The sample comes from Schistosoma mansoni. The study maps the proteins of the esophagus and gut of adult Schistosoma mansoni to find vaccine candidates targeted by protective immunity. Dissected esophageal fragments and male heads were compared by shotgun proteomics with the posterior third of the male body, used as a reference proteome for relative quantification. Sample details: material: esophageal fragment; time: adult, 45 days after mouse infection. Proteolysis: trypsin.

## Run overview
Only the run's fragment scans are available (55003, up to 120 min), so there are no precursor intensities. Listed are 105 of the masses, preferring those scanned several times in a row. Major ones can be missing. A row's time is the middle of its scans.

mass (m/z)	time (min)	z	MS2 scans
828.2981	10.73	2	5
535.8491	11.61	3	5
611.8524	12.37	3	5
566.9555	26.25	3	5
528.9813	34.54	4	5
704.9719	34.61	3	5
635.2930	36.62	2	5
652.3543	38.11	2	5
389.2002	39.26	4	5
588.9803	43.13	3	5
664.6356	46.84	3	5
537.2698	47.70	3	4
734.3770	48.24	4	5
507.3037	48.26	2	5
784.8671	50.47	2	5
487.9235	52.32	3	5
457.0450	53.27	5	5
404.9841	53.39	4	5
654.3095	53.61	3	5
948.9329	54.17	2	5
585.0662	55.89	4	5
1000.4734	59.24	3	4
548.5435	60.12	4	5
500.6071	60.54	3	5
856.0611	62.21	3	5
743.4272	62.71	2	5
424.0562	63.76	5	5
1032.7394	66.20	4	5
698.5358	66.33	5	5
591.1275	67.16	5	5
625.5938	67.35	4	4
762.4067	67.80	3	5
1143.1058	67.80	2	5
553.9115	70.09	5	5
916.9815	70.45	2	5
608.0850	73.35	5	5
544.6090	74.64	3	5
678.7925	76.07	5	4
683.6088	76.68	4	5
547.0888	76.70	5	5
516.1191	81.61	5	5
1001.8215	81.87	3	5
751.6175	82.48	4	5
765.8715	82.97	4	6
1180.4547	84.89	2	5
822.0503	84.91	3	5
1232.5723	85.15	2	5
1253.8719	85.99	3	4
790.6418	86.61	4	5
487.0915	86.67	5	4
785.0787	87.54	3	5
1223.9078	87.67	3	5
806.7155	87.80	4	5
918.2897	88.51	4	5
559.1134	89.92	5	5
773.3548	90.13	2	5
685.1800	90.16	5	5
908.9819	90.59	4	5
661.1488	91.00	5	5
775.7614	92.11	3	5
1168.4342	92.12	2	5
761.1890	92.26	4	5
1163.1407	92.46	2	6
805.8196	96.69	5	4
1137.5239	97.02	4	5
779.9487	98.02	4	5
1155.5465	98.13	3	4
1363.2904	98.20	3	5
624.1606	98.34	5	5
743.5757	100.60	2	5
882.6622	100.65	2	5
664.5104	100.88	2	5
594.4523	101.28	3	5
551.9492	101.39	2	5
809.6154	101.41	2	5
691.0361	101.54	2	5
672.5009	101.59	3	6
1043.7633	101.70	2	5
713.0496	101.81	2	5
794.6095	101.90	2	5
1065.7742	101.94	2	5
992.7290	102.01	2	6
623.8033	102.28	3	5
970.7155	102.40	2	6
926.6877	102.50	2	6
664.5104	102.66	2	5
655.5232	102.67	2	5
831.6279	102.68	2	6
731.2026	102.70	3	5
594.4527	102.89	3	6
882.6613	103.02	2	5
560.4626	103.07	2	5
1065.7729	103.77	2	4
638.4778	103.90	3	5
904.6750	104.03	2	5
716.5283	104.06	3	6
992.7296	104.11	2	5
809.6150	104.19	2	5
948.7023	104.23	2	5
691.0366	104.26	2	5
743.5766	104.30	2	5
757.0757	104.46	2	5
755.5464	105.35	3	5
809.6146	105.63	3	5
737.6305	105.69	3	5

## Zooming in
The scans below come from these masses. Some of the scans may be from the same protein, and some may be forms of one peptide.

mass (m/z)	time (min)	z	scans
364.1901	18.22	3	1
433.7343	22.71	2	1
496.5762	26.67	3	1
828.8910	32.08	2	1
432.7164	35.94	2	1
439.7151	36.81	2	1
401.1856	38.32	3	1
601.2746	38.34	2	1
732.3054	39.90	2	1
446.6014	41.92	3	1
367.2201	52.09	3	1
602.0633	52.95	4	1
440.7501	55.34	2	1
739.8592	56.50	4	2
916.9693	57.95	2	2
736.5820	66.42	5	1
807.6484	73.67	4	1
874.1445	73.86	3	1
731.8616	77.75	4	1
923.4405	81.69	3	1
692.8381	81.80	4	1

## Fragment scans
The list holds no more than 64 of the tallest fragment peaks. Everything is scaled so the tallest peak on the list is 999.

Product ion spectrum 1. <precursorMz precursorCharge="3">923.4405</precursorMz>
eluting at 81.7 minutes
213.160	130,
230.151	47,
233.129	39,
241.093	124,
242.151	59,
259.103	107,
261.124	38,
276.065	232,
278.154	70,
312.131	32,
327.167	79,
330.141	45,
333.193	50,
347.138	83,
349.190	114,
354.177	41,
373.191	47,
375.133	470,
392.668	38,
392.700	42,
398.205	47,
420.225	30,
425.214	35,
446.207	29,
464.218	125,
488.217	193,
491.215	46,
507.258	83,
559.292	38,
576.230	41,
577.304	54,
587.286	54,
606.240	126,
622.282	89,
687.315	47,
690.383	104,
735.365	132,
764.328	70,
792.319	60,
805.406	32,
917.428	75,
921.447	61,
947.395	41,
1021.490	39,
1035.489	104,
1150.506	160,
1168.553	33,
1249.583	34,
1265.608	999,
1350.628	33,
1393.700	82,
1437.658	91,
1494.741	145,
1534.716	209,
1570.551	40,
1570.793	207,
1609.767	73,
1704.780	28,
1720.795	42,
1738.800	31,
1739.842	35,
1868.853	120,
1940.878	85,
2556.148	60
Labelled peaks: y2 +MK at 278.154 | y3 +A at 349.190 | y4 +D at 464.218 | y5 +L at 577.304 | y6 +L at 690.383 | y7 +D at 805.406 | y9 +SE at 1021.490 | y10 +F at 1168.553 | y11 +P at 1265.608 | y12 +K at 1393.700 | y13 +T at 1494.741 | y14 +D at 1609.767 | y15 +E at 1738.800 | y17 +AM at 1940.878 | y22 at 2556.148 | b2 +IV at 213.160 | b3 +C(cam) at 373.191 | b4 +D at 488.217 | b5 +V at 587.286 | y2-NH3 at 261.124 | y4-H2O at 446.207 | y5-H2O at 559.292 | y15-H2O at 1720.795 | precursor-H2O+++ at 917.428 | internal-TK at 230.151 | internal-IQ at 242.151 | internal-C(cam)D at 276.065 | internal-VC(cam)D at 375.133 | internal-PFSED at 576.230
Proposed sequence: IVC(cam)DVIQAMEDTKPFSEDLLDAMK, 99%
Source protein: Putative trimeric G-protein alpha o subunit (A0A3Q0KCR4)
Likely also present: GNSIAPYTEDWPSTVDNWIDSSWK/3 at m/z 923.42, with b3 at 259.103 | y2 at 333.193 | y3 at 420.225 | y4 at 507.258 | y5 at 622.282 | y6 at 735.365 | y7 at 921.447 | y8 at 1035.489 | y10 at 1249.583 | y11 at 1350.628 | y12 at 1437.658 | y13 at 1534.716

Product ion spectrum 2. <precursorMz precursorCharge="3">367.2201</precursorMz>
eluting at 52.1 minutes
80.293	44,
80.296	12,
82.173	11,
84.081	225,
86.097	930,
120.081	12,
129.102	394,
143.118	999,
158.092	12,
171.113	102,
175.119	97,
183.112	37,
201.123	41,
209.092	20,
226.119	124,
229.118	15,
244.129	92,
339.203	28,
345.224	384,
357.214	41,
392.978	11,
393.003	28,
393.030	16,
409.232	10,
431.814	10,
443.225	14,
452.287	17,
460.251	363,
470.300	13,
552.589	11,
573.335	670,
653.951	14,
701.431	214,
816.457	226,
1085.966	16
Labelled peaks: y1 +R at 175.119 | y3 +GI at 345.224 | y4 +D at 460.251 | y5 +L at 573.335 | y6 +K at 701.431 | y7 +D at 816.457 | b2 +GI at 171.113 | y1-NH3 at 158.092 | y4-NH3 at 443.225 | a2 at 143.118 | internal-LD-CO at 201.123 | internal-LD at 229.118 | internal-DK at 244.129 | internal-LDK at 357.214 | internal-ILDK at 470.300 | immonium K-NH3 at 84.081 | immonium L/I at 86.097
Proposed sequence: GILDKLDGIR, 99%
Source protein: Cytoplasmic dynein intermediate chain 2, (Dhic-2), putative (A0A3Q0KTS9)

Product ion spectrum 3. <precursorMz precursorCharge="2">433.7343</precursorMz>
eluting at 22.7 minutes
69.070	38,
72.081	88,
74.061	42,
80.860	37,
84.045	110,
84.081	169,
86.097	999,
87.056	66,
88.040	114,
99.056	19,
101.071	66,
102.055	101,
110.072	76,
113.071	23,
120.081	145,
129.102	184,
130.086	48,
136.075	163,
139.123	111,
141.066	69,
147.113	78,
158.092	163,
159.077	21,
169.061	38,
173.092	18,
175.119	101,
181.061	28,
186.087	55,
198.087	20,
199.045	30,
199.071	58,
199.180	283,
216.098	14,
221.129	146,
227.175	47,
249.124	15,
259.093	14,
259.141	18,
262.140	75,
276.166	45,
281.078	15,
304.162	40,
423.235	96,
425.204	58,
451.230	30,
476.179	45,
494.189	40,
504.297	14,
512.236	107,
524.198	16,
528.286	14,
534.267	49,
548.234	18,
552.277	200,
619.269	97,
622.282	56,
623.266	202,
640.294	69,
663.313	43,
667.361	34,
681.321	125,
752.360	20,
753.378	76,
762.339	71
Labelled peaks: y1 +K at 147.113 | y2 +D at 262.140 | y3 +Y at 425.204 | y4 +S at 512.236 | y5 +Q at 640.294 | y6 +I at 753.378 | b2 +II at 227.175 | y1-H2O at 129.102 | y1-NH3 at 130.086 | y5-H2O at 622.282 | y5-NH3 at 623.266 | a2 at 199.180 | internal-QS-H2O at 198.087 | internal-QS at 216.098 | internal-QSYD at 494.189 | immonium Q-NH3 at 84.045 | immonium K-NH3 at 84.081 | immonium L/I at 86.097 | immonium D at 88.040 | immonium Q at 101.071 | immonium Y at 136.075
Proposed sequence: IIQSYDK, 99%
Source protein: Annexin, putative (A0A5K4F7B6)
Likely also present: NAEEFTR/2 at m/z 433.70, with y1 at 175.119 | b2 at 186.087 | y2 at 276.166 | y3 at 423.235 | y4 at 552.277 | y5 at 681.321 | y6 at 752.360

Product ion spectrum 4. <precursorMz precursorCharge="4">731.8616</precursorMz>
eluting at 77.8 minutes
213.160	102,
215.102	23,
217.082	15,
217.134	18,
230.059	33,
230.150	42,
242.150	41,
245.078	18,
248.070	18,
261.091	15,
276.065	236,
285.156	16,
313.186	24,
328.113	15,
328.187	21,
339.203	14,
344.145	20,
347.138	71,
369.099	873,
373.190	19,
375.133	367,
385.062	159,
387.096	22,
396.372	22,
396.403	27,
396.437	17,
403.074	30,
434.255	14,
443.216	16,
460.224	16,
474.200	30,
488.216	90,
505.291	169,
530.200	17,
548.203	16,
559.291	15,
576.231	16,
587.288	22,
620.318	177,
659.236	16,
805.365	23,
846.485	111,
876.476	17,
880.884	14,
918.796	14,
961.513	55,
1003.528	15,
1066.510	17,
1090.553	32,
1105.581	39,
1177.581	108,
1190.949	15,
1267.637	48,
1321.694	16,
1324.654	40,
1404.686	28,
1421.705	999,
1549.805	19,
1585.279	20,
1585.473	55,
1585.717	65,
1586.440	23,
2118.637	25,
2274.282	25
Against scan 1, this peptide measures about 156.12 Da heavier. Recurring here: that scan's b2, b3, b4 and b5. Moved by the same mass: scan 1's y6 to 846.485 (y7 here), y7 to 961.513 (y8 here), y10 to 1324.654 (y11 here), y11 to 1421.705 (y12 here), y12 to 1549.805 (y13 here).
Labelled peaks: y3 +MKR at 434.255 | y4 +A at 505.291 | y5 +D at 620.318 | y7 +LL at 846.485 | y8 +D at 961.513 | y9 +E at 1090.553 | y10 +S at 1177.581 | y11 +F at 1324.654 | y12 +P at 1421.705 | y13 +K at 1549.805 | b2 +IV at 213.160 | b3 +C(cam) at 373.190 | b4 +D at 488.216 | b5 +V at 587.288 | y12-NH3 at 1404.686 | a4 at 460.224 | a5 at 559.291 | internal-DV at 215.102 | internal-DT at 217.082 | internal-TK at 230.150 | internal-IQ at 242.150 | internal-ED at 245.078 | internal-C(cam)D-CO at 248.070 | internal-ME at 261.091 | internal-C(cam)D at 276.065 | internal-IQA at 313.186 | internal-DVI at 328.187 | internal-VC(cam)D at 375.133 | internal-VC(cam)DV at 474.200 | internal-PFSED at 576.231
Proposed sequence: IVC(cam)DVIQAMEDTKPFSEDLLDAMKR, 99%
Source protein: Putative trimeric G-protein alpha o subunit (A0A3Q0KCR4)

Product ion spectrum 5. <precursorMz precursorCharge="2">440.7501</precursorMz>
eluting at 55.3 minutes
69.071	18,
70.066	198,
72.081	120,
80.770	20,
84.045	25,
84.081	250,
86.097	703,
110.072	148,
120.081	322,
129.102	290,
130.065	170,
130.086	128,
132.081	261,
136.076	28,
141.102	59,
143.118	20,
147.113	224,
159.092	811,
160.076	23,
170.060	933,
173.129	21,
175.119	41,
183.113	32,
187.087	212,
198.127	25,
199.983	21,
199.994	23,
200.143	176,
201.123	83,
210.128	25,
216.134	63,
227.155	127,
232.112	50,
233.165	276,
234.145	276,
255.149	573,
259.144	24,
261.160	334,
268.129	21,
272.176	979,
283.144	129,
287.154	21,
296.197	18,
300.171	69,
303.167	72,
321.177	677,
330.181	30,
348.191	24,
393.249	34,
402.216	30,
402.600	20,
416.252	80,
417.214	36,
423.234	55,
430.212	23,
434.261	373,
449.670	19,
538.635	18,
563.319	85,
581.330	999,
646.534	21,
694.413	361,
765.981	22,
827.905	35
Labelled peaks: y1 +K at 147.113 | y2 +S at 234.145 | y3 +S at 321.177 | y4 +L at 434.261 | y5 +F at 581.330 | y6 +I at 694.413 | b2 +WI at 300.171 | y1-H2O at 129.102 | y1-NH3 at 130.086 | y2-H2O at 216.134 | y3-H2O at 303.167 | y4-H2O at 416.252 | y5-H2O at 563.319 | a2 at 272.176 | internal-LS-CO at 173.129 | internal-LS-H2O at 183.113 | internal-LS at 201.123 | internal-IF-CO at 233.165 | internal-IF at 261.160 | internal-FLS-H2O at 330.181 | internal-FLS at 348.191 | immonium K-NH3 at 84.081 | immonium L/I at 86.097 | immonium F at 120.081 | immonium W at 159.092
Proposed sequence: WIFLSSK, 99%
Source protein: GDP-L-fucose synthase (GMER, C1M169)

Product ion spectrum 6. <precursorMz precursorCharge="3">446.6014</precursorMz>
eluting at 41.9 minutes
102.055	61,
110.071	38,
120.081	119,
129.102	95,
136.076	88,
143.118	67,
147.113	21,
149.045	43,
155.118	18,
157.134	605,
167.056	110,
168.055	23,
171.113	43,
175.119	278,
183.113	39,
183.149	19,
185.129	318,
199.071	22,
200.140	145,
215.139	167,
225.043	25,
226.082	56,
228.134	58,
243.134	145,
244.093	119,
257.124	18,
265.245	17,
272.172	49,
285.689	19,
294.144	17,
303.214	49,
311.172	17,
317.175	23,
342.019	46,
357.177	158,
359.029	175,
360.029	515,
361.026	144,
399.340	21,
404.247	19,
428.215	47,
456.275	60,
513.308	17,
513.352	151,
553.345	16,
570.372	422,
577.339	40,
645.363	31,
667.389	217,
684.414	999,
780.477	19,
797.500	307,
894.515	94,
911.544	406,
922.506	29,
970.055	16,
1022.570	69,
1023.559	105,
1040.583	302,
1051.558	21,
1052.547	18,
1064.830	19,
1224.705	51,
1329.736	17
Labelled peaks: y1 +R at 175.119 | y2 +K at 303.214 | y4 +PL at 513.352 | y5 +G at 570.372 | y5++ at 285.689 | y6 +N at 684.414 | y7 +I at 797.500 | y8 +N at 911.544 | y8++ at 456.275 | y9 +E at 1040.583 | y10++ +L at 577.339 | y11 +A at 1224.705 | b2 +LA at 185.129 | b9 at 922.506 | y3-NH3++ at 200.140 | y5-NH3 at 553.345 | y6-NH3 at 667.389 | y7-NH3 at 780.477 | y8-NH3 at 894.515 | y9-H2O at 1022.570 | y9-NH3 at 1023.559 | a2 at 157.134 | internal-LE-CO at 215.139 | internal-EN-H2O at 226.082 | internal-NI at 228.134 | internal-LE at 243.134 | internal-EN at 244.093 | internal-LEN at 357.177 | internal-ALEN at 428.215 | immonium E at 102.055
Proposed sequence: LALENINGPLKR, 99%
Source protein: GDP-L-fucose synthase (GMER, C1M169)

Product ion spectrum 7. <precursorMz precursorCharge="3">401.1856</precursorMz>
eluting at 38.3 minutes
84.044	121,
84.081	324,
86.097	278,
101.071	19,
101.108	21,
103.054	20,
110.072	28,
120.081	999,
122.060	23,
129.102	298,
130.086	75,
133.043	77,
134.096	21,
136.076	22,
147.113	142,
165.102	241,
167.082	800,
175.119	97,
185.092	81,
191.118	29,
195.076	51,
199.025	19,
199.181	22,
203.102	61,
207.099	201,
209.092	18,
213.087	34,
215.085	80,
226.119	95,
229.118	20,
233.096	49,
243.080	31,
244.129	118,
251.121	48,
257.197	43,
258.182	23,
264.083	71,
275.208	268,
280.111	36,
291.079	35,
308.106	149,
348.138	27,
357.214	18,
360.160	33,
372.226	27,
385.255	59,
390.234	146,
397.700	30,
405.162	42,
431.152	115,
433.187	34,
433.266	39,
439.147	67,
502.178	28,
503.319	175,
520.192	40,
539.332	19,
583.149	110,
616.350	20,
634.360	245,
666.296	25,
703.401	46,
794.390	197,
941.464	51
Labelled peaks: y1 +K at 147.113 | y2 +K at 275.208 | y3 +D at 390.234 | y4 +I at 503.319 | y5 +M at 634.360 | y6 +C(cam) at 794.390 | y6++ at 397.700 | y7 +F at 941.464 | y1-H2O at 129.102 | y1-NH3 at 130.086 | y2-H2O at 257.197 | y2-NH3 at 258.182 | y3-H2O at 372.226 | y5-H2O at 616.350 | b2-H2O at 243.080 | a2 at 233.096 | internal-ID at 229.118 | internal-DK at 244.129 | internal-FC(cam)-CO at 280.111 | internal-FC(cam) at 308.106 | internal-IDK at 357.214 | internal-MID at 360.160 | internal-C(cam)MI at 405.162 | internal-MFC(cam) at 439.147 | internal-C(cam)MID at 520.192 | immonium E-H2O at 84.044 | immonium K-NH3 at 84.081 | immonium L/I at 86.097 | immonium K at 101.108 | immonium F at 120.081 | immonium C(cam) at 133.043
Proposed sequence: EMFC(cam)MIDKK, 99%
Source protein: Putative calmodulin-3 (CaM-3) (G4VR86)

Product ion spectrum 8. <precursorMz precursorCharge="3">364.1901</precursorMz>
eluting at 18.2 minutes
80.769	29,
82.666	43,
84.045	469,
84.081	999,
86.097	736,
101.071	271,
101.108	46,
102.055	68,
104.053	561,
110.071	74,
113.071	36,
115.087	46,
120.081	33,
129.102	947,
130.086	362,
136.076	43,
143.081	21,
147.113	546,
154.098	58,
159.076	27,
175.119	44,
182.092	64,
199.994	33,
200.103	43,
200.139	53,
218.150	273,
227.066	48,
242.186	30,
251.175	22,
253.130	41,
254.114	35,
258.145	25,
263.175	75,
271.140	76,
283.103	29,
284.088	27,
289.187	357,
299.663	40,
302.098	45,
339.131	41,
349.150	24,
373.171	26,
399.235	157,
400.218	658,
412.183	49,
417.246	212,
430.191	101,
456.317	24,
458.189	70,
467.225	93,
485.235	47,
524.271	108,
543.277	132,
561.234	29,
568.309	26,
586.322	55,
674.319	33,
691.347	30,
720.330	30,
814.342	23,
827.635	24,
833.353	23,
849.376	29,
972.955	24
Labelled peaks: y1 +K at 147.113 | y2 +A at 218.150 | y3 +A at 289.187 | y4 +Q at 417.246 | y7 +DGM at 720.330 | y8 +E at 849.376 | b2 +LK at 242.186 | b5 +EDG at 543.277 | b6 +M at 674.319 | y1-H2O at 129.102 | y1-NH3 at 130.086 | y2-H2O at 200.139 | y4-H2O at 399.235 | y4-NH3 at 400.218 | internal-AA-CO at 115.087 | internal-AA at 143.081 | internal-QA at 200.103 | internal-KE at 258.145 | internal-QAA at 271.140 | internal-EDG-H2O at 284.088 | internal-EDG at 302.098 | internal-KED at 373.171 | internal-KEDG at 430.191 | immonium E-H2O at 84.045 | immonium K-NH3 at 84.081 | immonium L/I at 86.097 | immonium Q at 101.071 | immonium K at 101.108 | immonium E at 102.055 | immonium M at 104.053
Proposed sequence: LKEDGMQAAK, 99%
Source protein: Putative trimeric G-protein alpha o subunit (A0A3Q0KCR4)

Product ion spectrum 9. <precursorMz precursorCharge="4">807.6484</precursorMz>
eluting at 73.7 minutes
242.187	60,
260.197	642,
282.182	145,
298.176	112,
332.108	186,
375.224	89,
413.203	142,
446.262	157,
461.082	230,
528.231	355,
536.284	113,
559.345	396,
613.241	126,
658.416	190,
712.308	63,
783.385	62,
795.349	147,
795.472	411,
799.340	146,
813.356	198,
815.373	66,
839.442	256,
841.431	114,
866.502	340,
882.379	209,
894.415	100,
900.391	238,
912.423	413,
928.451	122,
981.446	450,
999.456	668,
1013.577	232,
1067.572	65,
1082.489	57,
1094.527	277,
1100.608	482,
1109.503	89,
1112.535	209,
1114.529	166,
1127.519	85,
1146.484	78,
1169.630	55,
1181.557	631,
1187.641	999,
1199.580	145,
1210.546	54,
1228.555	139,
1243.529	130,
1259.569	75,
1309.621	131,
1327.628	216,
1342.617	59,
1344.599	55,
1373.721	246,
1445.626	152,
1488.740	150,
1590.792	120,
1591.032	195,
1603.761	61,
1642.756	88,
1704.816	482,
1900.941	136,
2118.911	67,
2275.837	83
Labelled peaks: y2 +LK at 260.197 | y3 +D at 375.224 | y4 +A at 446.262 | y5 +L at 559.345 | y6 +V at 658.416 | y7 +H at 795.472 | y8 +A at 866.502 | y9 +F at 1013.577 | y10 +S at 1100.608 | y11 +S at 1187.641 | y12 +W at 1373.721 | y13 +D at 1488.740 | y14 +D at 1603.761 | y15 +T at 1704.816 | y17 +PV at 1900.941 | b7 at 783.385 | b8 +E at 912.423 | b9 +S at 999.456 | b10 +L at 1112.535 | b11 +S at 1199.580 | b12 +Q at 1327.628 | y2-H2O at 242.187 | y11-H2O at 1169.630 | b3-H2O at 282.182 | b8-H2O at 894.415 | b9-H2O at 981.446 | b10-H2O at 1094.527 | b12-H2O at 1309.621 | internal-PVT at 298.176 | internal-TDD at 332.108 | internal-PVTD at 413.203 | internal-PVTDD at 528.231
Proposed sequence: VTVC(cam)SVHESLSQPVTDDWSSFAHVLADLK, 99%
Source protein: Cytoplasmic dynein intermediate chain 2, (Dhic-2), putative (A0A3Q0KTS9)

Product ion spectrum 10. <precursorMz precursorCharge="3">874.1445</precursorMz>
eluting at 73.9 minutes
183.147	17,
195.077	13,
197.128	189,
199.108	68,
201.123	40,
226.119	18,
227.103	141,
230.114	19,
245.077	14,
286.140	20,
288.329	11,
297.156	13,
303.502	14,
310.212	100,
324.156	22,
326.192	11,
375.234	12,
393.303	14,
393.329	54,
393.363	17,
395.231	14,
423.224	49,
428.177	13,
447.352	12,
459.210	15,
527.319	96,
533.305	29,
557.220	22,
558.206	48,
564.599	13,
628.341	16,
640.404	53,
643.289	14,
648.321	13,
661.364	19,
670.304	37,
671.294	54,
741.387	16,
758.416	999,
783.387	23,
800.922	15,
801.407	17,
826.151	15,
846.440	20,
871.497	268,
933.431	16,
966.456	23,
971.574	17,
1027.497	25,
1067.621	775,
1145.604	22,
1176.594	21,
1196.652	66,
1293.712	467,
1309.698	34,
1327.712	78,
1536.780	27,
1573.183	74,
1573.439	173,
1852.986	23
Labelled peaks: y3 +SIR at 375.234 | y5 +AS at 533.305 | y6 +Q at 661.364 | y7 +P at 758.416 | y8 +L at 871.497 | y10 +PV at 1067.621 | y11 +E at 1196.652 | y12 +P at 1293.712 | b2 +QT at 230.114 | b7 at 801.407 | b12 at 1327.712 | y7-NH3 at 741.387 | b4-H2O at 428.177 | b5-H2O at 557.220 | b5-NH3 at 558.206 | b6-H2O at 670.304 | b6-NH3 at 671.294 | b7-H2O at 783.387 | b9-NH3 at 1027.497 | b12-H2O at 1309.698 | b14-NH3 at 1536.780 | internal-PV at 197.128 | internal-PE-CO at 199.108 | internal-SI at 201.123 | internal-PQ at 226.119 | internal-PE at 227.103 | internal-DE at 245.077 | internal-DLG at 286.140 | internal-PQA at 297.156 | internal-PVL at 310.212 | internal-PEP at 324.156 | internal-PEPV at 423.224 | internal-TDEL at 459.210
Proposed sequence: QTTDELLKDLGLPEPVLPQASSIR, 90%
Source protein: Cytoplasmic dynein intermediate chain 2, (Dhic-2), putative (A0A3Q0KTS9)

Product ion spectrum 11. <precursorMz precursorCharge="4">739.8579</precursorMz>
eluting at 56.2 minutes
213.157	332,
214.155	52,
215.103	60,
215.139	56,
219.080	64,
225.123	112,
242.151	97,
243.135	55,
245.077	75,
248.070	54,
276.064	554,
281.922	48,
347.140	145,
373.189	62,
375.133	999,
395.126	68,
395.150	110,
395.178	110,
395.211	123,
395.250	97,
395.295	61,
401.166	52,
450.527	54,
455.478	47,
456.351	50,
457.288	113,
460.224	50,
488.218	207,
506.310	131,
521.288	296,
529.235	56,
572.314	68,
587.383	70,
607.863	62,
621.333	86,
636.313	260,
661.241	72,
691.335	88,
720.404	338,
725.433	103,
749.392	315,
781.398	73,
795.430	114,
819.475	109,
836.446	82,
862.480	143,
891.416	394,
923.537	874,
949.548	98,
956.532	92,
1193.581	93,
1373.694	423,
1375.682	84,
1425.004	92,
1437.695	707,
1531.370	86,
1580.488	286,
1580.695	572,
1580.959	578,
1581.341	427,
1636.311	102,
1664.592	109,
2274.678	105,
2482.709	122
Relative to scan 4, this peptide measures about 31.99 Da heavier. Shared peaks include that scan's b2, b3 and b4.
Labelled peaks: y4 at 521.288 | y5 +D at 636.313 | y6 +L at 749.392 | y7 +L at 862.480 | y10 +SED at 1193.581 | y12 +PF at 1437.695 | b2 +IV at 213.157 | b3 +C(cam) at 373.189 | b4 +D at 488.218 | y4-CH4SO at 457.288 | y5-CH4SO at 572.314 | y12-CH4SO at 1373.694 | a4 at 460.224 | internal-QAM(ox) at 347.140 | internal-VC(cam)D at 375.133
Proposed sequence: IVC(cam)DVIQAM(ox)EDTKPFSEDLLDAM(ox)KR, 90%
Source protein: Putative trimeric G-protein alpha o subunit (A0A3Q0KCR4)

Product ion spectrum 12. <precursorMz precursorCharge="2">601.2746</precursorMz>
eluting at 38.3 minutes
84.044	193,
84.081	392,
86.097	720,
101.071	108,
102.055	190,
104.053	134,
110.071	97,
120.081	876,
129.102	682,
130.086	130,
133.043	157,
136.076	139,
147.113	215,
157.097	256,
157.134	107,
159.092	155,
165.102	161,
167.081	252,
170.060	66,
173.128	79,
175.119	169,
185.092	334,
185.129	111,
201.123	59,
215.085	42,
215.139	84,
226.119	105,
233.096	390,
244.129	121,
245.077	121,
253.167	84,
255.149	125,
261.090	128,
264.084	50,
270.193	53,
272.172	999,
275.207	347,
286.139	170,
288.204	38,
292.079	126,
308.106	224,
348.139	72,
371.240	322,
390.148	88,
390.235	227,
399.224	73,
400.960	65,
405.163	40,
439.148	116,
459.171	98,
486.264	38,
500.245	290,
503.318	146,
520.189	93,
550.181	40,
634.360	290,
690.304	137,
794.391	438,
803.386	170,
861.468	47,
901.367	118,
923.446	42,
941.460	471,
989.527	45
The same neutral mass as scan 7, in a different charge state and at about the same time. Shared peaks include that scan's y1, y2, y3, y4, y5, y6 and y7.
Labelled peaks: y1 +K at 147.113 | y2 +K at 275.207 | y3 +D at 390.235 | y4 +I at 503.318 | y5 +M at 634.360 | y6 +C(cam) at 794.391 | y7 +F at 941.460 | b2 +EM at 261.090 | y1-H2O at 129.102 | y1-NH3 at 130.086 | y7-H2O at 923.446 | b3-H2O at 390.148 | b4-H2O at 550.181 | a1 at 102.055 | a2 at 233.096 | internal-C(cam)MI at 405.163 | internal-MFC(cam) at 439.148 | internal-C(cam)MID at 520.189 | immonium E-H2O at 84.044 | immonium K-NH3 at 84.081 | immonium L/I at 86.097 | immonium M at 104.053 | immonium F at 120.081 | immonium C(cam) at 133.043
Proposed sequence: EMFC(cam)MIDKK, 99%
Source protein: Putative calmodulin-3 (CaM-3) (G4VR86)

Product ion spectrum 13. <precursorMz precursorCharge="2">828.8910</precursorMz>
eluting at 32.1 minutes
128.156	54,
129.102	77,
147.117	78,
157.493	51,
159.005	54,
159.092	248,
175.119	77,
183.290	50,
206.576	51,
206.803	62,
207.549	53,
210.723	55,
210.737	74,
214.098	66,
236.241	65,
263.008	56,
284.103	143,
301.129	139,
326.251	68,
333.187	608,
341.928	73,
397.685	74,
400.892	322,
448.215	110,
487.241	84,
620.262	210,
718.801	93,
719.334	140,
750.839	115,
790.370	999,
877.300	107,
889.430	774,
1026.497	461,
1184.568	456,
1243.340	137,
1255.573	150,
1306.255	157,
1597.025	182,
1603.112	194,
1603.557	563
Labelled peaks: y1 +R at 175.119 | y3 +TG at 333.187 | y4 +D at 448.215 | y6 +GD at 620.262 | y7 +V at 719.334 | y8 +A at 790.370 | y9 +V at 889.430 | y10 +H at 1026.497 | y12 +GT at 1184.568 | b2 +WN at 301.129 | b2-NH3 at 284.103 | immonium W at 159.092
Proposed sequence: WNTAGTHVAVGDDTGR, 99%
Source protein: Cytoplasmic dynein intermediate chain 2, (Dhic-2), putative (A0A3Q0KTS9)

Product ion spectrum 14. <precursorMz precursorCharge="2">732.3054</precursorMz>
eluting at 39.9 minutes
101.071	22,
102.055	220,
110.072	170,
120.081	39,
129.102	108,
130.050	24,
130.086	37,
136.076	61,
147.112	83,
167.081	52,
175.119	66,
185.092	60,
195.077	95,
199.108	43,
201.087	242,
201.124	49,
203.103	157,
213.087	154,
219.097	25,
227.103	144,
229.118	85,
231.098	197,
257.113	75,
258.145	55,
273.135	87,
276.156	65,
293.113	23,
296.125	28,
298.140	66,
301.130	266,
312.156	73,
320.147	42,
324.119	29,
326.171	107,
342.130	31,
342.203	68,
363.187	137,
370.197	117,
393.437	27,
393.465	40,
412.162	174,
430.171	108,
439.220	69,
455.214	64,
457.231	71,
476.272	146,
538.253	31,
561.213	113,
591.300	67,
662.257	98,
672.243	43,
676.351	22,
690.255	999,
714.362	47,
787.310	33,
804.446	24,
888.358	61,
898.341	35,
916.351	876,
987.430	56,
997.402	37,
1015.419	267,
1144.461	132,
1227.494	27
Labelled peaks: y2 +EA at 219.097 | y3 +T at 320.147 | b2 +HY at 301.130 | b3 +E at 430.171 | b4 +M at 561.213 | b5 +E at 690.255 | b6 +P at 787.310 | b7 +E at 916.351 | b8 +V at 1015.419 | b9 +E at 1144.461 | y2-H2O at 201.087 | b3-H2O at 412.162 | b5-H2O at 672.243 | b7-H2O at 898.341 | b8-H2O at 997.402 | b10-H2O at 1227.494 | a2 at 273.135 | a5 at 662.257 | a7 at 888.358 | a8 at 987.430 | internal-EP-CO at 199.108 | internal-EV-CO at 201.124 | internal-ET-CO at 203.103 | internal-ET-H2O at 213.087 | internal-EP at 227.103 | internal-EV at 229.118 | internal-ET at 231.098 | internal-YE at 293.113 | internal-PEV at 326.171 | internal-EPEV at 455.214 | immonium E at 102.055 | immonium H at 110.072 | immonium Y at 136.076
Proposed sequence: HYEMEPEVETEA, 99%
Source protein: Cytoplasmic dynein intermediate chain 2, (Dhic-2), putative (A0A3Q0KTS9)

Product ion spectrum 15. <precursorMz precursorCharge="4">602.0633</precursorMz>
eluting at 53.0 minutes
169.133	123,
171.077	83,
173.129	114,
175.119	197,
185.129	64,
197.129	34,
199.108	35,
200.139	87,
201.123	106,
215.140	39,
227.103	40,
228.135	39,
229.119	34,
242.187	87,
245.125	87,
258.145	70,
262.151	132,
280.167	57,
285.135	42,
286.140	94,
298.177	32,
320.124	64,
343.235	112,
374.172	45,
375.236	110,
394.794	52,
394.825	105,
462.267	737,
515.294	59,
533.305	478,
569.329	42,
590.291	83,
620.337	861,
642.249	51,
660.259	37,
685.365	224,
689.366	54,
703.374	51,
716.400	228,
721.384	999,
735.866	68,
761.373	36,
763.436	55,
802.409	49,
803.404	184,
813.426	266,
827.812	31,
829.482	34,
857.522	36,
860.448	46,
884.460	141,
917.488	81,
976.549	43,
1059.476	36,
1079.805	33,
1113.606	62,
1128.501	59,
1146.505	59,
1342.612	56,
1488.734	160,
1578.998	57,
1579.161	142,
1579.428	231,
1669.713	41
Labelled peaks: y1 +R at 175.119 | y2 +S at 262.151 | y3 +L at 375.236 | y4 +S at 462.267 | y5 +A at 533.305 | y6 +S at 620.337 | y7 +T at 721.384 | b2 +KL at 242.187 | b3 +T at 343.235 | b5 +PE at 569.329 | b6 +F at 716.400 | b7 +I at 829.482 | b8 +F at 976.549 | b9 +H at 1113.606 | b12 +C(cam)QS at 1488.734 | y2-NH3 at 245.125 | y5-H2O at 515.294 | y7-H2O at 703.374 | b12-H2O++ at 735.866 | internal-PV-CO at 169.133 | internal-VT-CO at 173.129 | internal-PV at 197.129 | internal-TP at 199.108 | internal-VT at 201.123 | internal-LT at 215.140 | internal-PE at 227.103 | internal-PVT-H2O at 280.167 | internal-FH at 285.135 | internal-PVT at 298.177 | internal-PEF at 374.172
Proposed sequence: KLTPEFIFHC(cam)QSPVTSASLSR, 99%
Source protein: Cytoplasmic dynein intermediate chain 2, (Dhic-2), putative (A0A3Q0KTS9)

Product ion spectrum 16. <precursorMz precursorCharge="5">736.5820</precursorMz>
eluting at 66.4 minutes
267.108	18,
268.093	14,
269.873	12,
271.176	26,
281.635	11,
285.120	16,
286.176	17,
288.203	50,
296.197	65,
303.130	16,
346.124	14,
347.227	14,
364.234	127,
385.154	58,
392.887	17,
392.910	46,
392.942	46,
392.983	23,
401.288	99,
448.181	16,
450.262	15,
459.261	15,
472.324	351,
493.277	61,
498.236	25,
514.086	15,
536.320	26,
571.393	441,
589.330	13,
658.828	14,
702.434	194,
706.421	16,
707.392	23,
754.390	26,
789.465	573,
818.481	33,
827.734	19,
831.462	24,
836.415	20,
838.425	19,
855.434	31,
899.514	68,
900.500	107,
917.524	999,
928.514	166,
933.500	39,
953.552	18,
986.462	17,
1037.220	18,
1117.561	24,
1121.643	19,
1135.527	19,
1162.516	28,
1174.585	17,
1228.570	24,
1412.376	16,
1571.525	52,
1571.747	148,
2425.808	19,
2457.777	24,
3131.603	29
Labelled peaks: y2 +LR at 288.203 | y3 +I at 401.288 | y4 +A at 472.324 | y5 +V at 571.393 | y6 +M at 702.434 | y7 +S at 789.465 | y8 +Q at 917.524 | y8++ at 459.261 | b3 +IIH at 364.234 | b4 +E at 493.277 | b7 +GGF at 754.390 | b8 +T at 855.434 | y2-NH3 at 271.176 | y8-H2O at 899.514 | y8-NH3 at 900.500 | y8-H2O++ at 450.262 | internal-HE at 267.108 | internal-SNT-H2O at 285.120 | internal-PVV at 296.197 | internal-SNT at 303.130
Proposed sequence: IIHEGGFTQEDNKQYKPVVYSNTIQSMVAILR, 90%
Source protein: Putative trimeric G-protein alpha o subunit (A0A3Q0KCR4)

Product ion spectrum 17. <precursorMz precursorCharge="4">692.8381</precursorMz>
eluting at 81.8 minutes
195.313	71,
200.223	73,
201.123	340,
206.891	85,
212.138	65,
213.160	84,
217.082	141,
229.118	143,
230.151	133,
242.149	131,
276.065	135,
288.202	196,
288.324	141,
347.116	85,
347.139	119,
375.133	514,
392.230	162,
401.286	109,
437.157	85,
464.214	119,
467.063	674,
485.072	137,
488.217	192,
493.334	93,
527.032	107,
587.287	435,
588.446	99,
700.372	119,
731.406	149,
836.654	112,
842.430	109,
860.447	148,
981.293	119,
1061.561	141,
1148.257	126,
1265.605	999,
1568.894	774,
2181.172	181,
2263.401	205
Same neutral mass as scan 1, at another charge and at about the same time. Recurring here: scan 1's b2, b4, b5, y4 and y11.
Labelled peaks: y4 at 464.214 | y11 at 1265.605 | b2 +IV at 213.160 | b4 +C(cam)D at 488.217 | b5 +V at 587.287 | b6 +I at 700.372 | internal-VC(cam)D at 375.133
Proposed sequence: IVC(cam)DVIQAMEDTKPFSEDLLDAMK, 90%
Source protein: Putative trimeric G-protein alpha o subunit (A0A3Q0KCR4)

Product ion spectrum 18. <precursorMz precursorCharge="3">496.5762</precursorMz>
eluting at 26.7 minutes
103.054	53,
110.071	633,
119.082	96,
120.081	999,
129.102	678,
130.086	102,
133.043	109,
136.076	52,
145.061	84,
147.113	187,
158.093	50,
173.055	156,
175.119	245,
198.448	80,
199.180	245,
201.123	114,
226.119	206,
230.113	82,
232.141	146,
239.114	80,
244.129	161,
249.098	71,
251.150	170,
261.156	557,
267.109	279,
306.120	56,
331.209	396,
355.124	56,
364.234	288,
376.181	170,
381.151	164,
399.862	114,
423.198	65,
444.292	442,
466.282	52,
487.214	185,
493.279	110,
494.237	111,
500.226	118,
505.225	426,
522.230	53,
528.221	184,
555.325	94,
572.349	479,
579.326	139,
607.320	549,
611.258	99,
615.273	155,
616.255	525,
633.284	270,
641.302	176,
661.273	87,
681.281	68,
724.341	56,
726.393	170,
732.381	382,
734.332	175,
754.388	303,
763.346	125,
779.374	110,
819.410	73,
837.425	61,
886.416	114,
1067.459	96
Against scan 16, the neutral mass is about 2191.17 Da lighter. Recurring here: that scan's b3, b4 and b7.
Labelled peaks: y1 +K at 147.113 | y2 +N at 261.156 | y3 +D at 376.181 | y4 +E at 505.225 | y5 +Q at 633.284 | y6 +T at 734.332 | b3 +IIH at 364.234 | b4 +E at 493.279 | b6 +GG at 607.320 | b7 +F at 754.388 | y1-H2O at 129.102 | y1-NH3 at 130.086 | y2-NH3 at 244.129 | y4-H2O at 487.214 | y5-H2O at 615.273 | y5-NH3 at 616.255 | b8-H2O at 837.425 | a2 at 199.180 | a6 at 579.326 | a7 at 726.393 | internal-TQ at 230.113 | internal-HE-CO at 239.114 | internal-HE-H2O at 249.098 | internal-IH at 251.150 | internal-HE at 267.109 | internal-HEGG at 381.151 | immonium H at 110.071 | immonium F at 120.081
Proposed sequence: IIHEGGFTQEDNK, 99%
Source protein: Putative trimeric G-protein alpha o subunit (A0A3Q0KCR4)

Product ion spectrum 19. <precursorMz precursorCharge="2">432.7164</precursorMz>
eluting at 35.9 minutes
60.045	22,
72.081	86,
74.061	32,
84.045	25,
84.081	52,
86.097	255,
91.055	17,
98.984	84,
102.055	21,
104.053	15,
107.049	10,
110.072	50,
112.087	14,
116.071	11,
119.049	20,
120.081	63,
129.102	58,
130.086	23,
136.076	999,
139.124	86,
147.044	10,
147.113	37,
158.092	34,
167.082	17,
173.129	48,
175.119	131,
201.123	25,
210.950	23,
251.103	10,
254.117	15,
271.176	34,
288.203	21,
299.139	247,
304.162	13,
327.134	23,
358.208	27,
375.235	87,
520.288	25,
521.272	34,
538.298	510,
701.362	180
Labelled peaks: -
Proposed sequence: unknown

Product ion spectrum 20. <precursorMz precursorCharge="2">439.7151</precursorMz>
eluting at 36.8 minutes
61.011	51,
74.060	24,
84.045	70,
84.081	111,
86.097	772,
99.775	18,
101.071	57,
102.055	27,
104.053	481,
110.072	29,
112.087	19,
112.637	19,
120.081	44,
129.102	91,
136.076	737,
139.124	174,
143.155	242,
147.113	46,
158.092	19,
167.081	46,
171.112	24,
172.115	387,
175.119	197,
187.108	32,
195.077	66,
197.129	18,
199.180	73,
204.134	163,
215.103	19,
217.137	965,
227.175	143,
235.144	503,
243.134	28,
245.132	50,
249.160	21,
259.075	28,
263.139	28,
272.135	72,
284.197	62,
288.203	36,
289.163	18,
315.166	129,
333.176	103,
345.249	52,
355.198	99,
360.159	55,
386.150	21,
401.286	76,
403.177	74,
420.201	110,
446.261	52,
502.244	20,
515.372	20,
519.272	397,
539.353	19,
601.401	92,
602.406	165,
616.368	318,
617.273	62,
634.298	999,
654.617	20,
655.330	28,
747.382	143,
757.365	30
Labelled peaks: y1 +R at 175.119 | y2 +N at 289.163 | y3 +M at 420.201 | y4 +V at 519.272 | y5 +D at 634.298 | y6 +I at 747.382 | b2 +MI at 245.132 | b3 +D at 360.159 | y1-NH3 at 158.092 | y2-NH3 at 272.135 | y3-NH3 at 403.177 | y4-NH3 at 502.244 | y5-NH3 at 617.273 | a2 at 217.137 | internal-DV-CO at 187.108 | internal-DV at 215.103 | immonium L/I at 86.097 | immonium M at 104.053 | immonium R-NH3 at 112.087
Proposed sequence: MIDVMNR, 99%
Source protein: GDP-L-fucose synthase (GMER, C1M169)

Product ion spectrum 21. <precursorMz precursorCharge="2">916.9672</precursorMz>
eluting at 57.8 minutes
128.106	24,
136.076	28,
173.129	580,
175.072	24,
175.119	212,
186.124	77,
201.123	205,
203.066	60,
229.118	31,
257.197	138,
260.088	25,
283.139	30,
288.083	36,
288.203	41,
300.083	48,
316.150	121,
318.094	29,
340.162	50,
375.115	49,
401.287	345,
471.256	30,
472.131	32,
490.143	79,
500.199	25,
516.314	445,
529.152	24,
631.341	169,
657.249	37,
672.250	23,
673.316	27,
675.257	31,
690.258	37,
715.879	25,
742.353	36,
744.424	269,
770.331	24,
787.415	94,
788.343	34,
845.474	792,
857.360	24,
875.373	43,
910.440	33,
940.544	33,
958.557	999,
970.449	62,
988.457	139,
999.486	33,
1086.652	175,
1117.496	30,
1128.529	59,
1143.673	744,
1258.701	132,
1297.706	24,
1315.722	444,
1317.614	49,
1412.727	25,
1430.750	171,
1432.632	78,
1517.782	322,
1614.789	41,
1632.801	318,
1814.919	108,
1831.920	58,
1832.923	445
Labelled peaks: y1 +R at 175.119 | y2 +I at 288.203 | y3 +L at 401.287 | y4 +D at 516.314 | y5 +D at 631.341 | y6 +L at 744.424 | y7 +T at 845.474 | y8 +L at 958.557 | y9 +K at 1086.652 | y10 +G at 1143.673 | y11 +D at 1258.701 | y12 +G at 1315.722 | y13 +D at 1430.750 | y13++ at 715.879 | y14 +S at 1517.782 | y15 +D at 1632.801 | b2 +SI at 201.123 | b3 +D at 316.150 | b7 at 690.258 | b9 +GK at 875.373 | b10 +L at 988.457 | b13 +TLD at 1317.614 | b14 +D at 1432.632 | y8-H2O at 940.544 | y12-H2O at 1297.706 | y13-H2O at 1412.727 | y15-H2O at 1614.789 | b5-H2O at 500.199 | b7-H2O at 672.250 | b9-H2O at 857.360 | b10-H2O at 970.449 | a2 at 173.129 | precursor at 1832.923 | internal-DS-CO at 175.072 | internal-GK at 186.124 | internal-DS at 203.066 | internal-ID at 229.118 | internal-SDG at 260.088 | internal-DGD at 288.083 | internal-DSD-H2O at 300.083 | internal-DSD at 318.094 | internal-DSDG at 375.115
Proposed sequence: SIDSDGDGKLTLDDLIR, 99%
Source protein: Putative calmodulin-3 (CaM-3) (G4VR86)
Likely also present: AYHEQLSVAEITNAC(cam)FEPANQMVK/3 at m/z 917.43, with b6 at 742.353 | y7 at 787.415 | b9 at 999.486 | b10 at 1128.529

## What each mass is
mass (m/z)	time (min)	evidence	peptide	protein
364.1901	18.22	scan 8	LKEDGMQAAK	Putative trimeric G-protein alpha o subunit (A0A3Q0KCR4)
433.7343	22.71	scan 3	IIQSYDK	Annexin, putative (A0A5K4F7B6)
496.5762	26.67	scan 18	IIHEGGFTQEDNK	Putative trimeric G-protein alpha o subunit (A0A3Q0KCR4)
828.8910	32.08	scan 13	WNTAGTHVAVGDDTGR	Cytoplasmic dynein intermediate chain 2, (Dhic-2), putative (A0A3Q0KTS9)
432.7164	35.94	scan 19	no label	-
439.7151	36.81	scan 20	MIDVMNR	GMER
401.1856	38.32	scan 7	EMFC(cam)MIDKK	Putative calmodulin-3 (CaM-3) (G4VR86)
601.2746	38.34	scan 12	EMFC(cam)MIDKK	Putative calmodulin-3 (CaM-3) (G4VR86)
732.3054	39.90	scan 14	HYEMEPEVETEA	Cytoplasmic dynein intermediate chain 2, (Dhic-2), putative (A0A3Q0KTS9)
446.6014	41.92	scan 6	LALENINGPLKR	GMER
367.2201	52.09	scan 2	GILDKLDGIR	Cytoplasmic dynein intermediate chain 2, (Dhic-2), putative (A0A3Q0KTS9)
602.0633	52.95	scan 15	KLTPEFIFHC(cam)QSPVTSASLSR	Cytoplasmic dynein intermediate chain 2, (Dhic-2), putative (A0A3Q0KTS9)
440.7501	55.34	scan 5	WIFLSSK	GMER
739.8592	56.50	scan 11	IVC(cam)DVIQAM(ox)EDTKPFSEDLLDAM(ox)KR	Putative trimeric G-protein alpha o subunit (A0A3Q0KCR4)
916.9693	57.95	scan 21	SIDSDGDGKLTLDDLIR	Putative calmodulin-3 (CaM-3) (G4VR86)
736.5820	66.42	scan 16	IIHEGGFTQEDNKQYKPVVYSNTIQSMVAILR	Putative trimeric G-protein alpha o subunit (A0A3Q0KCR4)
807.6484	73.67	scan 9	VTVC(cam)SVHESLSQPVTDDWSSFAHVLADLK	Cytoplasmic dynein intermediate chain 2, (Dhic-2), putative (A0A3Q0KTS9)
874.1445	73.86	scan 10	QTTDELLKDLGLPEPVLPQASSIR	Cytoplasmic dynein intermediate chain 2, (Dhic-2), putative (A0A3Q0KTS9)
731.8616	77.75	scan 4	IVC(cam)DVIQAMEDTKPFSEDLLDAMKR	Putative trimeric G-protein alpha o subunit (A0A3Q0KCR4)
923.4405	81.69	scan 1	IVC(cam)DVIQAMEDTKPFSEDLLDAMK	Putative trimeric G-protein alpha o subunit (A0A3Q0KCR4)
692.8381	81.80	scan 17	IVC(cam)DVIQAMEDTKPFSEDLLDAMK	Putative trimeric G-protein alpha o subunit (A0A3Q0KCR4)

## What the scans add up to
- Scans 1, 4, 8, 11, 16, 17 and 18: 5 peptides of Putative trimeric G-protein alpha o subunit (A0A3Q0KCR4). These scans cover residues 23-32, 55-86 and 107-131 of its 355 residues.
- Scans 2, 9, 10, 13, 14 and 15: 6 peptides of Cytoplasmic dynein intermediate chain 2, (Dhic-2), putative (A0A3Q0KTS9). These scans cover residues 43-66, 167-176, 310-330 and 590-646 of its 646 residues.
- Scans 5, 6 and 20: 3 peptides of GDP-L-fucose synthase (GMER, C1M169). These scans cover residues 20-31, 36-42 and 147-153 of its 318 residues.
- Scans 7, 12 and 21: 2 peptides of Putative calmodulin-3 (CaM-3) (G4VR86). These scans cover residues 8-16 and 48-64 of its 73 residues.